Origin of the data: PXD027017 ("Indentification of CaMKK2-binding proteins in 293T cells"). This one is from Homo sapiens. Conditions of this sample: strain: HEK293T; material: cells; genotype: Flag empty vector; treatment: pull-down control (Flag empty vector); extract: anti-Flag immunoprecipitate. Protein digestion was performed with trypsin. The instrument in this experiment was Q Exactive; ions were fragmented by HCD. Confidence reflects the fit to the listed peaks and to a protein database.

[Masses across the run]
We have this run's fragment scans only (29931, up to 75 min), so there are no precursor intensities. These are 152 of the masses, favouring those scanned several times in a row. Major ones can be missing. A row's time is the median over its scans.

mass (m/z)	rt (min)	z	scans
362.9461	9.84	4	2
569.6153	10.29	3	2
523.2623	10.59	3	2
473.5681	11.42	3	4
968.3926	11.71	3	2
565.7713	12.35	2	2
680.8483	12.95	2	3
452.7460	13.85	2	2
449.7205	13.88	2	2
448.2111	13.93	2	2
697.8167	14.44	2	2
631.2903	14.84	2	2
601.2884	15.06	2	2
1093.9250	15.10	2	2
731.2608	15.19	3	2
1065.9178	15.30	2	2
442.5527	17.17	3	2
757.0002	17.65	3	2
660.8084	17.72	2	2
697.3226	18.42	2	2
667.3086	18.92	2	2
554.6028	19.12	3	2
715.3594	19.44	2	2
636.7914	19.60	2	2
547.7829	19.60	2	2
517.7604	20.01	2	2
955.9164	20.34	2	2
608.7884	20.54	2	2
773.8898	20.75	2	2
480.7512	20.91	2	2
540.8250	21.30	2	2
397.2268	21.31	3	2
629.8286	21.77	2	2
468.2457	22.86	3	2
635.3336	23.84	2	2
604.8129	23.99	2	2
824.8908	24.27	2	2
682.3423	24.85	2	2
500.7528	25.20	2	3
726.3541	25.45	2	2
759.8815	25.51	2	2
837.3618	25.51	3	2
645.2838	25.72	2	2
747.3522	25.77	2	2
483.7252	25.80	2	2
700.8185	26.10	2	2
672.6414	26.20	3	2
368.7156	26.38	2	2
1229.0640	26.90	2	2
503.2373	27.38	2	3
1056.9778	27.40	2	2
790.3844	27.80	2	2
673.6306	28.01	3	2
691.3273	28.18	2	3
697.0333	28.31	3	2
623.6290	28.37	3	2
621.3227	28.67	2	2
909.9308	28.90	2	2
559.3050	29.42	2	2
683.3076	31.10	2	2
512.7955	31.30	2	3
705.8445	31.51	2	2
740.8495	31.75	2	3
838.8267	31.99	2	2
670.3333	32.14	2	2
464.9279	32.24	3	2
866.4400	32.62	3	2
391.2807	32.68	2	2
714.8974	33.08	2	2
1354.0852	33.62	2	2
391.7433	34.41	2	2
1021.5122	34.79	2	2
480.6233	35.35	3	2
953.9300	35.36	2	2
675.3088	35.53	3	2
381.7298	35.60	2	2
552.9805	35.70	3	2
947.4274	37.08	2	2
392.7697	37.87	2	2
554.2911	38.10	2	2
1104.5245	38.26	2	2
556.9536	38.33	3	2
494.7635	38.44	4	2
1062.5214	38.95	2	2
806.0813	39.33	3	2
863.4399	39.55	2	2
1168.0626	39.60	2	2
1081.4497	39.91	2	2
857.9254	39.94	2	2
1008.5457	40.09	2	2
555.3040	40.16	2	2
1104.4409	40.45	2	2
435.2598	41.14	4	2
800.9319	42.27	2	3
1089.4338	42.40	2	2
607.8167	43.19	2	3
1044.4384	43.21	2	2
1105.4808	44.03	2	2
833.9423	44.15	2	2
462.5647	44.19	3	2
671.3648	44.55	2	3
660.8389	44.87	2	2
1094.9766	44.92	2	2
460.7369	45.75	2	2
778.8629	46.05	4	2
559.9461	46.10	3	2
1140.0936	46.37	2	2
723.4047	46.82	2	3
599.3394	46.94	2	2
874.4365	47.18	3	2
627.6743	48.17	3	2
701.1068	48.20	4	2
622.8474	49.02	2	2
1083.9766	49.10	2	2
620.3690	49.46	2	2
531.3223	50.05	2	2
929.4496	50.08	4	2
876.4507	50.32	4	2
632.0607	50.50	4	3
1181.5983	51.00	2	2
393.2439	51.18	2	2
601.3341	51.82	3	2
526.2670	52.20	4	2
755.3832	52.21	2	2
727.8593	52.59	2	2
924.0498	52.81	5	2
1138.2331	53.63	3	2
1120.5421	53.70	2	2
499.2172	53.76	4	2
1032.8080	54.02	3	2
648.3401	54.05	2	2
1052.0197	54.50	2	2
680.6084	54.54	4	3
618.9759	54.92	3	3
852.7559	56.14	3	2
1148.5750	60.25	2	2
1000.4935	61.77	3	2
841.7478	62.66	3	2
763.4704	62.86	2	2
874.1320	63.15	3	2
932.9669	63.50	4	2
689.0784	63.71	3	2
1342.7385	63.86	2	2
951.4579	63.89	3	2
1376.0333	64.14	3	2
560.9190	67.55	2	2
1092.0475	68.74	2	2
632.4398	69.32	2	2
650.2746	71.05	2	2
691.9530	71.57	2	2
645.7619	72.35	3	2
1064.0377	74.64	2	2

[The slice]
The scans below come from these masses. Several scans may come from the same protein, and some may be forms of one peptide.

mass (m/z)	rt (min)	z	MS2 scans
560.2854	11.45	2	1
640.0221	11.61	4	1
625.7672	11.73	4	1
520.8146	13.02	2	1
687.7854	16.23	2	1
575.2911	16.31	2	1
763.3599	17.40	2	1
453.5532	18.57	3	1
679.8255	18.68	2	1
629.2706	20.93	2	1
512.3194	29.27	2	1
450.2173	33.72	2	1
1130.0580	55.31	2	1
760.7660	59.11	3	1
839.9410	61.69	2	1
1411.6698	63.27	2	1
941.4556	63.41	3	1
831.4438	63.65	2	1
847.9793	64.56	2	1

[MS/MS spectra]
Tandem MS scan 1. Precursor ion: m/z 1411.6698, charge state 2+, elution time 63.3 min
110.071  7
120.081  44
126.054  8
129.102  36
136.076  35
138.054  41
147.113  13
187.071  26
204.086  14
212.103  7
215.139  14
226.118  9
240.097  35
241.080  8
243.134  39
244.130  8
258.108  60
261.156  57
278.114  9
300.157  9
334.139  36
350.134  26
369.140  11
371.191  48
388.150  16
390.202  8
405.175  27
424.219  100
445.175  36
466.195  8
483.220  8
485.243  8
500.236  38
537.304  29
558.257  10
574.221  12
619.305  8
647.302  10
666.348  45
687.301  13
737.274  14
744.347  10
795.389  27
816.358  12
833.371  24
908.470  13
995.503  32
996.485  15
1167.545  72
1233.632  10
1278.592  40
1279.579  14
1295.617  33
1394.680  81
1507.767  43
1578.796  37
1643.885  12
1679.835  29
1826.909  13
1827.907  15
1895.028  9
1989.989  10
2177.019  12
Assignments:
  147.113 y1 +K
  261.156 y2 +N
  424.219 y3 +Y
  537.304 y4 +I
  666.348 y5 +E
  795.389 y6 +E
  908.470 y7 +L
  995.503 y8 +S
  1167.545 y10 +GD
  1295.617 y11 +Q
  1394.680 y12 +V
  1507.767 y13 +I
  1578.796 y14 +A
  1679.835 y15 +T
  1826.909 y16 +F
  1989.989 y17 +Y
  243.134 b2 +LE
  371.191 b3 +Q
  500.236 b4 +E
  647.302 b5 +F
  833.371 b7 +GE
  129.102 y1-H2O
  244.130 y2-NH3
  1278.592 y11-NH3
  687.301 b6-NH3
  215.139 a2
  619.305 a5
  187.071 int. GE
  240.097 int. EQ-H2O
  258.108 int. EQ
  278.114 int. YN
  334.139 int. EFG
  350.134 int. GEY
  405.175 int. QEF
  483.220 int. YFTA
  120.081 immonium F
  136.076 immonium Y
  1827.907 y16 isotope
Top hit: LEQEFGEYFTAIVQGDSLEEIYNK (99%)

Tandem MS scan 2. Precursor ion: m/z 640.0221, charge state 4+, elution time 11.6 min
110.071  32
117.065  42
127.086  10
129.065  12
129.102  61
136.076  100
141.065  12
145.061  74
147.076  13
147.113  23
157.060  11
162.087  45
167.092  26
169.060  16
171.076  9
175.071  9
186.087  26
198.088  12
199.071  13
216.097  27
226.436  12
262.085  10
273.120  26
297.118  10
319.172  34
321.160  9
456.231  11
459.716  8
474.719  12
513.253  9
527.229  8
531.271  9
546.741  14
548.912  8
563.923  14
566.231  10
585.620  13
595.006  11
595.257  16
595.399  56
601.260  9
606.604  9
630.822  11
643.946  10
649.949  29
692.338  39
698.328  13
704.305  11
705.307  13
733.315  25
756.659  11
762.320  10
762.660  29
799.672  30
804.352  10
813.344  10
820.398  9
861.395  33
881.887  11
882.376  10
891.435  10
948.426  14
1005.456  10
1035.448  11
Assignments:
  319.172 y3 +GSR
  513.253 y4 +H[Carbamidomethyl]
  321.160 y5++ +Q
  698.328 y6 +G
  861.395 y7 +Y
  459.716 y8++ +G
  1005.456 y9 +S
  546.741 y10++ +S
  813.344 y16++
  881.887 y17++ +H
  649.949 y19+++ +GQ
  704.305 y20+++ +Y
  762.320 y22+++ +SS
  145.061 b2 +SG
  273.120 b3 +Q
  733.315 b15++
  804.352 y16-H2O++
  117.065 a2
  147.076 int. SS-CO
  157.060 int. SS-H2O
  175.071 int. SS
  186.087 int. GQ
  198.088 int. QS-H2O
  216.097 int. QS
  110.071 immonium H
  136.076 immonium Y
Top hit: SGQSSYGQHSSGSSQSSGYGQH[Carbamidomethyl]GSR (55%) or SGQSSYGQH[Carbamidomethyl]SSGSSQSSGYGQHGSR (10%)
Same sequence; the site is what is uncertain.

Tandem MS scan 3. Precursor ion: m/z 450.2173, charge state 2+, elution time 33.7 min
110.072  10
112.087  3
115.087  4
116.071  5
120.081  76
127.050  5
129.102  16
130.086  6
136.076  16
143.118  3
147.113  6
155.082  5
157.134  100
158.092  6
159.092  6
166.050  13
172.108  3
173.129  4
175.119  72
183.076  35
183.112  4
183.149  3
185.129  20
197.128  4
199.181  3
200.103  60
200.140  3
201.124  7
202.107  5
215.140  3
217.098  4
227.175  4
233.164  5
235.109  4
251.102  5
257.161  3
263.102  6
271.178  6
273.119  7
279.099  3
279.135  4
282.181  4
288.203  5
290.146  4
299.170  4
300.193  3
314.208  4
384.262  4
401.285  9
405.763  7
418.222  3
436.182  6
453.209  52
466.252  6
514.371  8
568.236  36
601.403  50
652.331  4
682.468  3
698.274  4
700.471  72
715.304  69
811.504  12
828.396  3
Assignments:
  175.119 y1 +R
  290.146 y2 +D
  453.209 y3 +Y
  568.236 y4 +D
  715.304 y5 +F
  828.396 y6 +L
  185.129 b2 +AL
  158.092 y1-NH3
  273.119 y2-NH3
  436.182 y3-NH3
  698.274 y5-NH3
  157.134 a2
  235.109 int. FD-CO
  251.102 int. DY-CO
  263.102 int. FD
  279.099 int. DY
  112.087 immonium R-NH3
  120.081 immonium F
  136.076 immonium Y
Top hit: ALFDYDR (99%)

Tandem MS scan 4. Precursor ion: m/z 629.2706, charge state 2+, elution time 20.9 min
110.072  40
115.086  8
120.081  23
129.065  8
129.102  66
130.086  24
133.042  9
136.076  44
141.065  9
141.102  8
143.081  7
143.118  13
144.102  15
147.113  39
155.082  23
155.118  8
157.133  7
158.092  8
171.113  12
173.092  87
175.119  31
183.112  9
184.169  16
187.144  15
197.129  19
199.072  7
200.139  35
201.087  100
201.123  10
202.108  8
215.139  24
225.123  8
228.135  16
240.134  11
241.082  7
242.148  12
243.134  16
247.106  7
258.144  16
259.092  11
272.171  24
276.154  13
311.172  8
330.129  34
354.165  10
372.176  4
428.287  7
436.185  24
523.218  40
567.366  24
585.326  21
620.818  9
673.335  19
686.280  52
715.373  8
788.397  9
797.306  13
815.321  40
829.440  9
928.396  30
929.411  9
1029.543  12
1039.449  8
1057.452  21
Assignments:
  147.113 y1 +K
  276.154 y2 +E
  436.185 y3 +C[Carbamidomethyl]
  523.218 y4 +S
  686.280 y5 +Y
  815.321 y6 +E
  1057.452 y8 +EL
  201.087 b2 +AE
  330.129 b3 +E
  129.102 y1-H2O
  130.086 y1-NH3
  258.144 y2-H2O
  797.306 y6-H2O
  1039.449 y8-H2O
  173.092 a2
  215.139 int. EL-CO
  225.123 int. EL-H2O
  241.082 int. EE-H2O
  243.134 int. EL
  259.092 int. EE
  354.165 int. EEL-H2O
  372.176 int. EEL
  133.042 immonium C(cam)
  136.076 immonium Y
Top hit: AEELEYSC[Carbamidomethyl]EK (99%)

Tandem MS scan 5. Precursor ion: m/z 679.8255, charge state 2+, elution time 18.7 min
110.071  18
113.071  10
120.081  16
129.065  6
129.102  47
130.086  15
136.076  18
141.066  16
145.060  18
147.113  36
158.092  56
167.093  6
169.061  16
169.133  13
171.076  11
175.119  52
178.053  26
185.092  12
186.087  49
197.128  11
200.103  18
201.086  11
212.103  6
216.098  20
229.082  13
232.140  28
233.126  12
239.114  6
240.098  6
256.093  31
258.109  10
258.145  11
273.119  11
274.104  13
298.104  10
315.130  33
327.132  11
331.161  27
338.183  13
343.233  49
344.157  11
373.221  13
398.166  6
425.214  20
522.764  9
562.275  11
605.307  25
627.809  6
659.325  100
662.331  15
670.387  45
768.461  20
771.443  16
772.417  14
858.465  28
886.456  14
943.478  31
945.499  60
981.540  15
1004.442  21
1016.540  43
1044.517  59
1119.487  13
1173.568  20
Assignments:
  175.119 y1 +R
  338.183 y2 +Y
  425.214 y3 +S
  562.275 y4 +H
  659.325 y5 +P
  772.417 y6 +L
  886.456 y7 +N
  943.478 y8 +G
  1044.517 y9 +T
  522.764 y9++
  1173.568 y10 +E
  186.087 b2 +NA
  315.130 b3 +E
  169.061 b2-NH3
  298.104 b3-NH3
  398.166 b4-H2O
  1004.442 b10-NH3
  158.092 a2
  201.086 int. AE
  273.119 int. TGN
  110.071 immonium H
  136.076 immonium Y
Top hit: NAETGNLPHSYR (99%)

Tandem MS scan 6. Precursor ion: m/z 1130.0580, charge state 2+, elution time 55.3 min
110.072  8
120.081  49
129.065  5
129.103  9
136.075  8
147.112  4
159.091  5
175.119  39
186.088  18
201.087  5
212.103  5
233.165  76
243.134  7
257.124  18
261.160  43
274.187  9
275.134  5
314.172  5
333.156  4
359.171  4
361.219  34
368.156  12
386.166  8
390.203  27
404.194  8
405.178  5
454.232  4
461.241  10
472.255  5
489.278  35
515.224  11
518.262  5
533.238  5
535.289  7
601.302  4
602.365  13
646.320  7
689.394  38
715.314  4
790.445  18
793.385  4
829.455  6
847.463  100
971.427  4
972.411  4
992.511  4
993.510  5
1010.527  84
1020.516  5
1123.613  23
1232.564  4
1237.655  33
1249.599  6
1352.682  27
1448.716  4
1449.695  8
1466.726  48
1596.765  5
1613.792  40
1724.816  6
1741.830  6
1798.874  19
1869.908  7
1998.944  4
Assignments:
  175.119 y1 +R
  274.187 y2 +V
  361.219 y3 +S
  489.278 y4 +Q
  602.365 y5 +I
  689.394 y6 +S
  790.445 y7 +T
  847.463 y8 +G
  1010.527 y9 +Y
  1123.613 y10 +L
  1237.655 y11 +N
  1352.682 y12 +D
  1466.726 y13 +N
  1613.792 y14 +F
  1798.874 y16 +GQ
  1869.908 y17 +A
  1998.944 y18 +E
  261.160 b2 +FI
  390.203 b3 +E
  461.241 b4 +A
  518.262 b5 +G
  646.320 b6 +Q
  793.385 b7 +F
  472.255 y4-NH3
  829.455 y8-H2O
  992.511 y9-H2O
  993.510 y9-NH3
  1448.716 y13-H2O
  1449.695 y13-NH3
  1596.765 y14-NH3
  1724.816 y15-NH3
  1232.564 b11-NH3
  233.165 a2
  129.065 int. AG
  186.088 int. GQ
  201.087 int. EA
  243.134 int. IE
  257.124 int. AGQ
  314.172 int. IEA
  333.156 int. GQF
  386.166 int. EAGQ
  404.194 int. AGQF
  120.081 immonium F
  136.075 immonium Y
Top hit: FIEAGQFNDNLYGTSIQSVR (99%)

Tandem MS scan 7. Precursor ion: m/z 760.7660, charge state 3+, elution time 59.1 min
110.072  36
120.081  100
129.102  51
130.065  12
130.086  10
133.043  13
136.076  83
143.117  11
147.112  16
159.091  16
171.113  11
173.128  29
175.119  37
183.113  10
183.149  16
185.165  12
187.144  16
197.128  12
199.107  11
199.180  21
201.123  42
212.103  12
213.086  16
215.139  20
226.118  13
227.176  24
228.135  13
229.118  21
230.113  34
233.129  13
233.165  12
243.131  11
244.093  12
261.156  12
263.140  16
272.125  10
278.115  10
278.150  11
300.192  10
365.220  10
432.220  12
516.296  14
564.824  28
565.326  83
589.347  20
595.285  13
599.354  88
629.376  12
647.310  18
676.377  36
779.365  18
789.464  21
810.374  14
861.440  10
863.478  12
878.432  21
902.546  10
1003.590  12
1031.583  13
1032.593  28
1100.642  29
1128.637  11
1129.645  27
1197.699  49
Assignments:
  175.119 y1 +R
  589.347 y5
  676.377 y6 +S
  789.464 y7 +L
  902.546 y8 +L
  1003.590 y9 +T
  1100.642 y10 +P
  1197.699 y11 +P
  599.354 y11++
  201.123 b2 +SL
  300.192 b3 +V
  183.113 b2-H2O
  173.128 a2
  365.220 int. GLPP
  120.081 immonium F
Top hit: SLVATSGPQAGLPPTLLSPVAFR via the M+1 peak (90%)

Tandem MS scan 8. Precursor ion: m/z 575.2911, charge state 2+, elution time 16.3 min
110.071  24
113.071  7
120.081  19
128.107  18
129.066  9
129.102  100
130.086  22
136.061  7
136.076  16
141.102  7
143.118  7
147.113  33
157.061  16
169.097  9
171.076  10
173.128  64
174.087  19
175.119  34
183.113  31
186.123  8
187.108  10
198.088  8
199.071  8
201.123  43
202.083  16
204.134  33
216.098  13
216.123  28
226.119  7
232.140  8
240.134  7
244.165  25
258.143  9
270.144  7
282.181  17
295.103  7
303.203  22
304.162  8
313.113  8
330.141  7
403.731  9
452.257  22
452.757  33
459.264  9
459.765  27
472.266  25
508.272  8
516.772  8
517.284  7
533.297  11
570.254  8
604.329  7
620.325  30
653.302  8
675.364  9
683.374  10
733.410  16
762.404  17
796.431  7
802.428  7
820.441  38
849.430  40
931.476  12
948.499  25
Assignments:
  147.113 y1 +K
  204.134 y2 +G
  303.203 y3 +V
  533.297 y5 +TE
  620.325 y6 +S
  733.410 y7 +L
  820.441 y8 +S
  948.499 y9 +Q
  202.083 b2 +NS
  330.141 b3 +Q
  129.102 y1-H2O
  130.086 y1-NH3
  186.123 y2-H2O
  187.108 y2-NH3
  258.143 y5-H2O++
  802.428 y8-H2O
  931.476 y9-NH3
  313.113 b3-NH3
  174.087 a2
Top hit: NSQSLSTEVGK (99%)

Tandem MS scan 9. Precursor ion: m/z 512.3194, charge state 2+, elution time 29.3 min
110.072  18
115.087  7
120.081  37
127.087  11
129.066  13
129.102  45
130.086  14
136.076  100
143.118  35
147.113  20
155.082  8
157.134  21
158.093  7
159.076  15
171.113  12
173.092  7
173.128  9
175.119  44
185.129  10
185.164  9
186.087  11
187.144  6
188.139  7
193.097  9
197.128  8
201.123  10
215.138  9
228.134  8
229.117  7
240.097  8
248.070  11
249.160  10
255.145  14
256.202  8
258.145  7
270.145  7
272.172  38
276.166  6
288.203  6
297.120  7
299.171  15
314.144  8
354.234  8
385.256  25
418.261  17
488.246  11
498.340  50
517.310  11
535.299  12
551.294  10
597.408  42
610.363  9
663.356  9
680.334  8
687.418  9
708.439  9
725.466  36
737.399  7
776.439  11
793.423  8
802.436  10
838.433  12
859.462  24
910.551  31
Assignments:
  175.119 y1 +R
  272.172 y2 +P
  385.256 y3 +I
  498.340 y4 +I
  597.408 y5 +V
  725.466 y6 +Q
  910.551 y8 +GQ
  171.113 b2 +IG
  299.171 b3 +Q
  158.093 y1-NH3
  255.145 y2-NH3
  708.439 y6-NH3
  143.118 a2
  314.144 int. GQQ
Top hit: IGQQVIIPR (99%)

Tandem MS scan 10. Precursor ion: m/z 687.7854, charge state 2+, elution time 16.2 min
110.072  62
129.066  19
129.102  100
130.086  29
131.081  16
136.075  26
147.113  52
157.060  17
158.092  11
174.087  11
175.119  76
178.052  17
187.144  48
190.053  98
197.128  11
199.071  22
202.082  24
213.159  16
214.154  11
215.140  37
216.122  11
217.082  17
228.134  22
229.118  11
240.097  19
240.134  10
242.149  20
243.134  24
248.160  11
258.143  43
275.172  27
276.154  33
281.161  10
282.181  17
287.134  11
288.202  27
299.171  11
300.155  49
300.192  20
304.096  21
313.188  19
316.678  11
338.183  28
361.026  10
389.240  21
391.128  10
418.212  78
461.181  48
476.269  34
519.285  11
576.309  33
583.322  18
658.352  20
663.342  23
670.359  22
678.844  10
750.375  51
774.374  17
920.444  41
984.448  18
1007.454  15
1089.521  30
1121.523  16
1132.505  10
Assignments:
  175.119 y1 +R
  288.202 y2 +L
  519.285 y5 +SGS
  576.309 y6 +G
  663.342 y7 +S
  750.375 y8 +S
  984.448 y10 +SM[Oxidation]
  190.053 b1 +[Acetyl]-M[Oxidation]
  304.096 b2 +N
  391.128 b3 +S
  158.092 y1-NH3
  920.444 y10-CH4SO
  1121.523 y12-CH4SO
  240.097 b2-CH4SO
  202.082 int. GSG
  240.134 int. GSL-H2O
  258.143 int. GSL
Top hit: [Acetyl]-M[Oxidation]NSSM[Oxidation]SSGSGSLR (99%)

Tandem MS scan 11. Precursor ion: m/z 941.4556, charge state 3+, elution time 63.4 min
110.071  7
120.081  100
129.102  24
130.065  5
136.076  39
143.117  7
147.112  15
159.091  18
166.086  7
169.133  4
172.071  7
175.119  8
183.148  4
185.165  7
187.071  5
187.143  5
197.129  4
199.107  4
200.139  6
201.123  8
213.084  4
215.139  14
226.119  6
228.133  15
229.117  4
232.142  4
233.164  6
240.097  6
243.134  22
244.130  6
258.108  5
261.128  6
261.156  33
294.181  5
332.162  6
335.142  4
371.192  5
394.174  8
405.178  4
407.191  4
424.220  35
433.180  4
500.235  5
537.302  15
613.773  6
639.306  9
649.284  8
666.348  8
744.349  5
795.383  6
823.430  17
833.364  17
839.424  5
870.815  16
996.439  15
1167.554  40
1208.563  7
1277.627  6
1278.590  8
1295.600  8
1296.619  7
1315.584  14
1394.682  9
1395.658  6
The same neutral mass as scan 1, at another charge and at about the same time. Recurring here: scan 1's y2, y3, y4, y5, y6, y10, y11 and y12.
Assignments:
  147.112 y1 +K
  261.156 y2 +N
  424.220 y3 +Y
  537.302 y4 +I
  666.348 y5 +E
  795.383 y6 +E
  1167.554 y10
  1295.600 y11 +Q
  1394.682 y12 +V
  243.134 b2 +LE
  371.192 b3 +Q
  500.235 b4 +E
  833.364 b7 +FGE
  996.439 b8 +Y
  1315.584 b11 +FTA
  129.102 y1-H2O
  244.130 y2-NH3
  407.191 y3-NH3
  1278.590 y11-NH3
  639.306 y11-H2O++
  215.139 a2
  187.071 int. GE
  200.139 int. VQ-CO
  201.123 int. SL
  228.133 int. VQ
  240.097 int. EQ-H2O
  258.108 int. EQ
  405.178 int. QEF
  120.081 immonium F
  136.076 immonium Y
Top hit: LEQEFGEYFTAIVQGDSLEEIYNK (99%)

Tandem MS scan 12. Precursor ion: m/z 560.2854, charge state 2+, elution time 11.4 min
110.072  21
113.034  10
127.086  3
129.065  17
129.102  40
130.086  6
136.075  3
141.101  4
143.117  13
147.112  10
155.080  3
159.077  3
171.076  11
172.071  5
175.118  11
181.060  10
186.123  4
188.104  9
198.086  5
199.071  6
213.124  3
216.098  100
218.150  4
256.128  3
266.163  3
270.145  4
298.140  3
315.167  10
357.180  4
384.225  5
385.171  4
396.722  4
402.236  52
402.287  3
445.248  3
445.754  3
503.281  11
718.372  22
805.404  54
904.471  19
Assignments:
  147.112 y1 +K
  218.150 y2 +A
  402.236 y4 +PS
  503.281 y5 +T
  718.372 y7 +SQ
  805.404 y8 +S
  904.471 y9 +V
  216.098 b2 +TN
  315.167 b3 +V
  129.102 y1-H2O
  130.086 y1-NH3
  384.225 y4-H2O
  198.086 b2-H2O
  199.071 b2-NH3
  298.140 b3-NH3
  385.171 b4-NH3
  188.104 a2
  159.077 int. SA
  256.128 int. PSA
Top hit: TNVSSQTPSAK (99%)

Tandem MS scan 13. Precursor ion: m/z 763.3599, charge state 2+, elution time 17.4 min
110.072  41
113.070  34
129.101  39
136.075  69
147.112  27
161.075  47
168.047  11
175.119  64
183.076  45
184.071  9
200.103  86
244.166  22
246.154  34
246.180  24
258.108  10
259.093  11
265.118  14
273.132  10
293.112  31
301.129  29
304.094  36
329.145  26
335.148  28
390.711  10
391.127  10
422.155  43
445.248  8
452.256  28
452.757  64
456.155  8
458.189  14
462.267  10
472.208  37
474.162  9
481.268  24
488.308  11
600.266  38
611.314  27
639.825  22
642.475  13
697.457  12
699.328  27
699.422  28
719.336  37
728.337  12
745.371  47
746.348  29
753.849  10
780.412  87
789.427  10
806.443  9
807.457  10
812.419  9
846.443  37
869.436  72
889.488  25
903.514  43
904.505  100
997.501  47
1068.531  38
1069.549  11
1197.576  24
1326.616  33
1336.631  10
Assignments:
  175.119 y1 +R
  335.148 y2 +C[Carbamidomethyl]
  472.208 y3 +H
  600.266 y4 +Q
  699.328 y5 +V
  812.419 y6 +L
  869.436 y7 +G
  997.501 y8 +Q
  1068.531 y9 +A
  1197.576 y10 +E
  1326.616 y11 +E
  200.103 b2 +AQ
  329.145 b3 +E
  458.189 b4 +E
  719.336 y12-NH3++
  183.076 b2-NH3
  110.072 immonium H
Top hit: AQEEAQGLVQHC[Carbamidomethyl]R (99%)

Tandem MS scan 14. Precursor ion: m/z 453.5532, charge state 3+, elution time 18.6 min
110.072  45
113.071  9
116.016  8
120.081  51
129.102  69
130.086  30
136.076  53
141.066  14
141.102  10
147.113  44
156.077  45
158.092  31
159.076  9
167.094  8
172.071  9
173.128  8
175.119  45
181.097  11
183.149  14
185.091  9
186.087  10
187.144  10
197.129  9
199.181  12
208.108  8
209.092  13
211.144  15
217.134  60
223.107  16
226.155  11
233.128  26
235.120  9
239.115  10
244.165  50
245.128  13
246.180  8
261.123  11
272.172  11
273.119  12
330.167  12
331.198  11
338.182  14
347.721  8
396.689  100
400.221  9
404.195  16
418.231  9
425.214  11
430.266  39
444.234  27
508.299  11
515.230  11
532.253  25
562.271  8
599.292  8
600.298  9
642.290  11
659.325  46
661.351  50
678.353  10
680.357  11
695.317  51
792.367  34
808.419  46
The same neutral mass as scan 5, in a different charge state and at about the same time. The peaks in common include that scan's b2, y1, y2, y3, y4 and y5.
Assignments:
  175.119 y1 +R
  338.182 y2 +Y
  425.214 y3 +S
  562.271 y4 +H
  659.325 y5 +P
  330.167 y5++
  186.087 b2 +NA
  158.092 a2
  273.119 int. TGN
  110.072 immonium H
  136.076 immonium Y
Top hit: NAETGNLPHSYR (99%)

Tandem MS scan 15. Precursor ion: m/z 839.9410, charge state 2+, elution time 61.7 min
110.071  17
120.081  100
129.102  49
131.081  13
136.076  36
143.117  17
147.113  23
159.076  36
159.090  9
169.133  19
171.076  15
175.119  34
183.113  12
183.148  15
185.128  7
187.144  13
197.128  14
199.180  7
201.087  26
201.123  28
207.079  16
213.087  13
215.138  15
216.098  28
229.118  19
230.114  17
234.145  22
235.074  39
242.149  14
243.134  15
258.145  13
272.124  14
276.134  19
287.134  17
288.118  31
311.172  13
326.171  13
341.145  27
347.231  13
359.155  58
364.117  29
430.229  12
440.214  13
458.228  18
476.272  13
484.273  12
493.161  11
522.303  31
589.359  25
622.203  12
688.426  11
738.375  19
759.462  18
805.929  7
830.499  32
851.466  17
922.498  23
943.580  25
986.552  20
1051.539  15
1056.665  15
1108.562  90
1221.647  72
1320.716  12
Assignments:
  147.113 y1 +K
  234.145 y2 +S
  347.231 y3 +I
  476.272 y4 +E
  589.359 y5 +L
  688.426 y6 +V
  759.462 y7 +A
  830.499 y8 +A
  943.580 y9 +L
  1056.665 y10 +L
  235.074 b2 +M[Oxidation]S
  364.117 b3 +E
  493.161 b4 +E
  622.203 b5 +E
  129.102 y1-H2O
  171.076 b2-CH4SO
  207.079 a2
  242.149 int. AAV
Top hit: M[Oxidation]SEEELLAAVLEISK via the M+1 peak (99%)

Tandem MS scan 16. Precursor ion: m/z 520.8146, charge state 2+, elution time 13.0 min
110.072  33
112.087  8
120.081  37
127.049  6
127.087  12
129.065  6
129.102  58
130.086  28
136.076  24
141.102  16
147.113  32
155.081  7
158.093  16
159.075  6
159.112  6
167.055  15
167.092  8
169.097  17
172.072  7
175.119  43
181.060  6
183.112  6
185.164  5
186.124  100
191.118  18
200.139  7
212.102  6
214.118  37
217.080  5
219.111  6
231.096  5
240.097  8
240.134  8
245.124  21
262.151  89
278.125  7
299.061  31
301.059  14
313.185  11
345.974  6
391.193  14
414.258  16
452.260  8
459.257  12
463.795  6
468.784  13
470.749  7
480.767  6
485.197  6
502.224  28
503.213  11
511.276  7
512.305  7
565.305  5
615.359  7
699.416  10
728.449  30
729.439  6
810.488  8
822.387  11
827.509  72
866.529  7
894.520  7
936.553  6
Assignments:
  147.113 y1 +K
  459.257 y5
  615.359 y6 +R
  728.449 y7 +L
  827.509 y8 +V
  414.258 y8++
  463.795 y9++ +V
  214.118 b2 +NV
  313.185 b3 +V
  894.520 b9
  129.102 y1-H2O
  130.086 y1-NH3
  200.139 y2-H2O
  810.488 y8-NH3
  186.124 a2
  512.305 prec-NH3++
  112.087 immonium R-NH3
Top hit: NVVLRPSGAK (99%)

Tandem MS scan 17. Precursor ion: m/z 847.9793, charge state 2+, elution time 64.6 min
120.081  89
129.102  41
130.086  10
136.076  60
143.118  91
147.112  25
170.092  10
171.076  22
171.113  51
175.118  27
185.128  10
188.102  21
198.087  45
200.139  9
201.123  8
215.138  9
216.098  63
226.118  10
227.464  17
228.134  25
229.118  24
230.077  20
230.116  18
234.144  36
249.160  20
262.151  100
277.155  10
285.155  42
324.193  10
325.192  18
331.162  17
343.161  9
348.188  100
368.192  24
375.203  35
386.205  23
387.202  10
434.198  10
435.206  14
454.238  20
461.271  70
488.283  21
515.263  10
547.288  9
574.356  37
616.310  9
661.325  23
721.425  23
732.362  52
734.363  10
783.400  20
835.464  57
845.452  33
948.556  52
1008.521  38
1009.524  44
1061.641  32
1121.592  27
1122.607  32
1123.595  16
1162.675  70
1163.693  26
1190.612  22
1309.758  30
Assignments:
  147.112 y1 +K
  234.144 y2 +S
  348.188 y3 +N
  461.271 y4 +I
  574.356 y5 +L
  721.425 y6 +F
  835.464 y7 +N
  948.556 y8 +L
  1061.641 y9 +L
  1162.675 y10 +T
  1309.758 y11 +F
  171.113 b2 +GI
  285.155 b3 +N
  386.205 b4 +T
  1121.592 b10
  129.102 y1-H2O
  130.086 y1-NH3
  331.162 y3-NH3
  368.192 b4-H2O
  515.263 b5-H2O
  616.310 b6-H2O
  143.118 a2
  188.102 int. NT-CO
  198.087 int. NT-H2O
  200.139 int. IN-CO
  215.138 int. TL
  216.098 int. NT
  228.134 int. IN
  375.203 int. LNF
  488.283 int. LLNF
  120.081 immonium F
Top hit: GINTFTLLNFLINSK (99%)
Another precursor seems to contribute: DGSTATC[Carbamidomethyl]VLAVDNILYIANLGDSR (3+, m/z 846.76): y1 175.118, y2 262.151, y4 434.198, y6 661.325, y7 732.362, y8 845.452

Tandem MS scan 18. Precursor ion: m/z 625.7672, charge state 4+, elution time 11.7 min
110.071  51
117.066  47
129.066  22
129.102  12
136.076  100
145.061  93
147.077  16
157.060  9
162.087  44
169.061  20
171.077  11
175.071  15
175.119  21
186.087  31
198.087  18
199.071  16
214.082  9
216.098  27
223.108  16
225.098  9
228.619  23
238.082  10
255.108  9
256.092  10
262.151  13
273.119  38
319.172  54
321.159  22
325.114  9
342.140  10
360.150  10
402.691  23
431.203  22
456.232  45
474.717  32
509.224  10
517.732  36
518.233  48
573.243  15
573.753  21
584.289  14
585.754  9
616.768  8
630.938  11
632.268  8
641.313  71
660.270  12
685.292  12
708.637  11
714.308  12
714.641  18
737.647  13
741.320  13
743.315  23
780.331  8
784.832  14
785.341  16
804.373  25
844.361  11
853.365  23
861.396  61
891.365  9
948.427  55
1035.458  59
Assignments:
  175.119 y1 +R
  262.151 y2 +S
  319.172 y3 +G
  456.232 y4 +H
  228.619 y4++
  584.289 y5 +Q
  641.313 y6 +G
  321.159 y6++
  804.373 y7 +Y
  402.691 y7++
  861.396 y8 +G
  431.203 y8++
  948.427 y9 +S
  474.717 y9++
  1035.458 y10 +S
  518.233 y10++
  741.320 y15++
  784.832 y16++ +S
  853.365 y17++ +H
  630.938 y19+++ +GQ
  685.292 y20+++ +Y
  714.308 y21+++ +S
  743.315 y22+++ +S
  145.061 b2 +SG
  273.119 b3 +Q
  360.150 b4 +S
  844.361 y8-NH3
  509.224 y10-H2O++
  573.753 y11-NH3++
  616.768 y12-H2O++
  255.108 b3-H2O
  256.092 b3-NH3
  342.140 b4-H2O
  660.270 b14-H2O++
  117.066 a2
  147.077 int. SS-CO
  157.060 int. SS-H2O
  175.071 int. SS
  186.087 int. GQ
  198.087 int. QS-H2O
  216.098 int. QS
  225.098 int. HS
  110.071 immonium H
  136.076 immonium Y
  714.641 y21+++ isotope
  785.341 y16++ isotope
Top hit: SGQSSYGQHSSGSSQSSGYGQHGSR (99%)

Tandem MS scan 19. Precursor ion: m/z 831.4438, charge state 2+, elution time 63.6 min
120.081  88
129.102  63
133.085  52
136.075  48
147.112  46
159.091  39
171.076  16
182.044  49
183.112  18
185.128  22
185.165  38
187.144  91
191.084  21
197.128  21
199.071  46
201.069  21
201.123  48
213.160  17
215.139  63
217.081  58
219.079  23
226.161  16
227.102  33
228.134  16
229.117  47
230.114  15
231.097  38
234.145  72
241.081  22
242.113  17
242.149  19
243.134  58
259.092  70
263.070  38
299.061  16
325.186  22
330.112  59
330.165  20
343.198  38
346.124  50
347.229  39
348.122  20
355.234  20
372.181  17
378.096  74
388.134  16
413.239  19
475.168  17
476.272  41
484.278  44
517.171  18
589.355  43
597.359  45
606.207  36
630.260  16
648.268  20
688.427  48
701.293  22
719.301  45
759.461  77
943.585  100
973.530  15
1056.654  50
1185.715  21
Assignments:
  147.112 y1 +K
  234.145 y2 +S
  347.229 y3 +I
  476.272 y4 +E
  589.355 y5 +L
  688.427 y6 +V
  759.461 y7 +A
  943.585 y9 +LA
  1185.715 y11 +EL
  219.079 b2 +MS
  348.122 b3 +E
  606.207 b5 +EE
  129.102 y1-H2O
  201.069 b2-H2O
  330.112 b3-H2O
  191.084 a2
  242.149 int. AAV
  330.165 int. EIS
  346.124 int. SEE
  355.234 int. LAAV
  388.134 int. EEE
  413.239 int. AVLE
  475.168 int. SEEE
Top hit: MSEEELLAAVLEISK (90%)

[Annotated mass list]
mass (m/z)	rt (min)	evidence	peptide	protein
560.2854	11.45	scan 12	TNVSSQTPSAK	USP37
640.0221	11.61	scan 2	SGQSSYGQHSSGSSQSSGYGQH[Carbamidomethyl]GSR (uncertain)	FLG2, a contaminant, if the peptide is right
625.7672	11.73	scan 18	SGQSSYGQHSSGSSQSSGYGQHGSR	FLG2, a contaminant
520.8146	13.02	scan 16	NVVLRPSGAK	USP37
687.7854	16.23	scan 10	[Acetyl]-M[Oxidation]NSSM[Oxidation]SSGSGSLR	DLG3
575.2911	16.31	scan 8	NSQSLSTEVGK	USP37
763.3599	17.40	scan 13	AQEEAQGLVQHC[Carbamidomethyl]R	DONSON
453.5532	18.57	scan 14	NAETGNLPHSYR	USP37
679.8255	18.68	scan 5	NAETGNLPHSYR	USP37
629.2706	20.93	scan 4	AEELEYSC[Carbamidomethyl]EK	USP37
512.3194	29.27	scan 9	IGQQVIIPR	USP37
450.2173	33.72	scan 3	ALFDYDR	DLG3
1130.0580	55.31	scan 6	FIEAGQFNDNLYGTSIQSVR	DLG3
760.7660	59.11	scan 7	SLVATSGPQAGLPPTLLSPVAFR via the M+1 peak	DONSON
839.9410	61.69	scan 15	M[Oxidation]SEEELLAAVLEISK via the M+1 peak	USP37
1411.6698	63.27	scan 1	LEQEFGEYFTAIVQGDSLEEIYNK	DLG3
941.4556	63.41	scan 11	LEQEFGEYFTAIVQGDSLEEIYNK	DLG3
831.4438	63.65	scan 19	MSEEELLAAVLEISK	USP37
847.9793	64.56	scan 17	GINTFTLLNFLINSK	DONSON

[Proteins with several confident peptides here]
- Scans 1, 3, 6, 10 and 11: 4 peptides of Disks large homolog 3 (DLG3, Q92796). These scans cover residues 485-497, 508-514, 691-710 and 773-796 of its 817 residues.
- Scans 4, 5, 8, 9, 12, 14, 15, 16 and 19: 7 peptides of Ubiquitin carboxyl-terminal hydrolase 37 (USP37, Q86T82). These scans cover residues 59-68, 289-299, 531-540, 578-586, 703-717, 879-890 and 963-973 of its 979 residues.
- Scans 7, 13 and 17: 3 peptides of Protein downstream neighbor of Son (DONSON, Q9NYP3). These scans cover residues 179-191 and 405-442 of its 566 residues.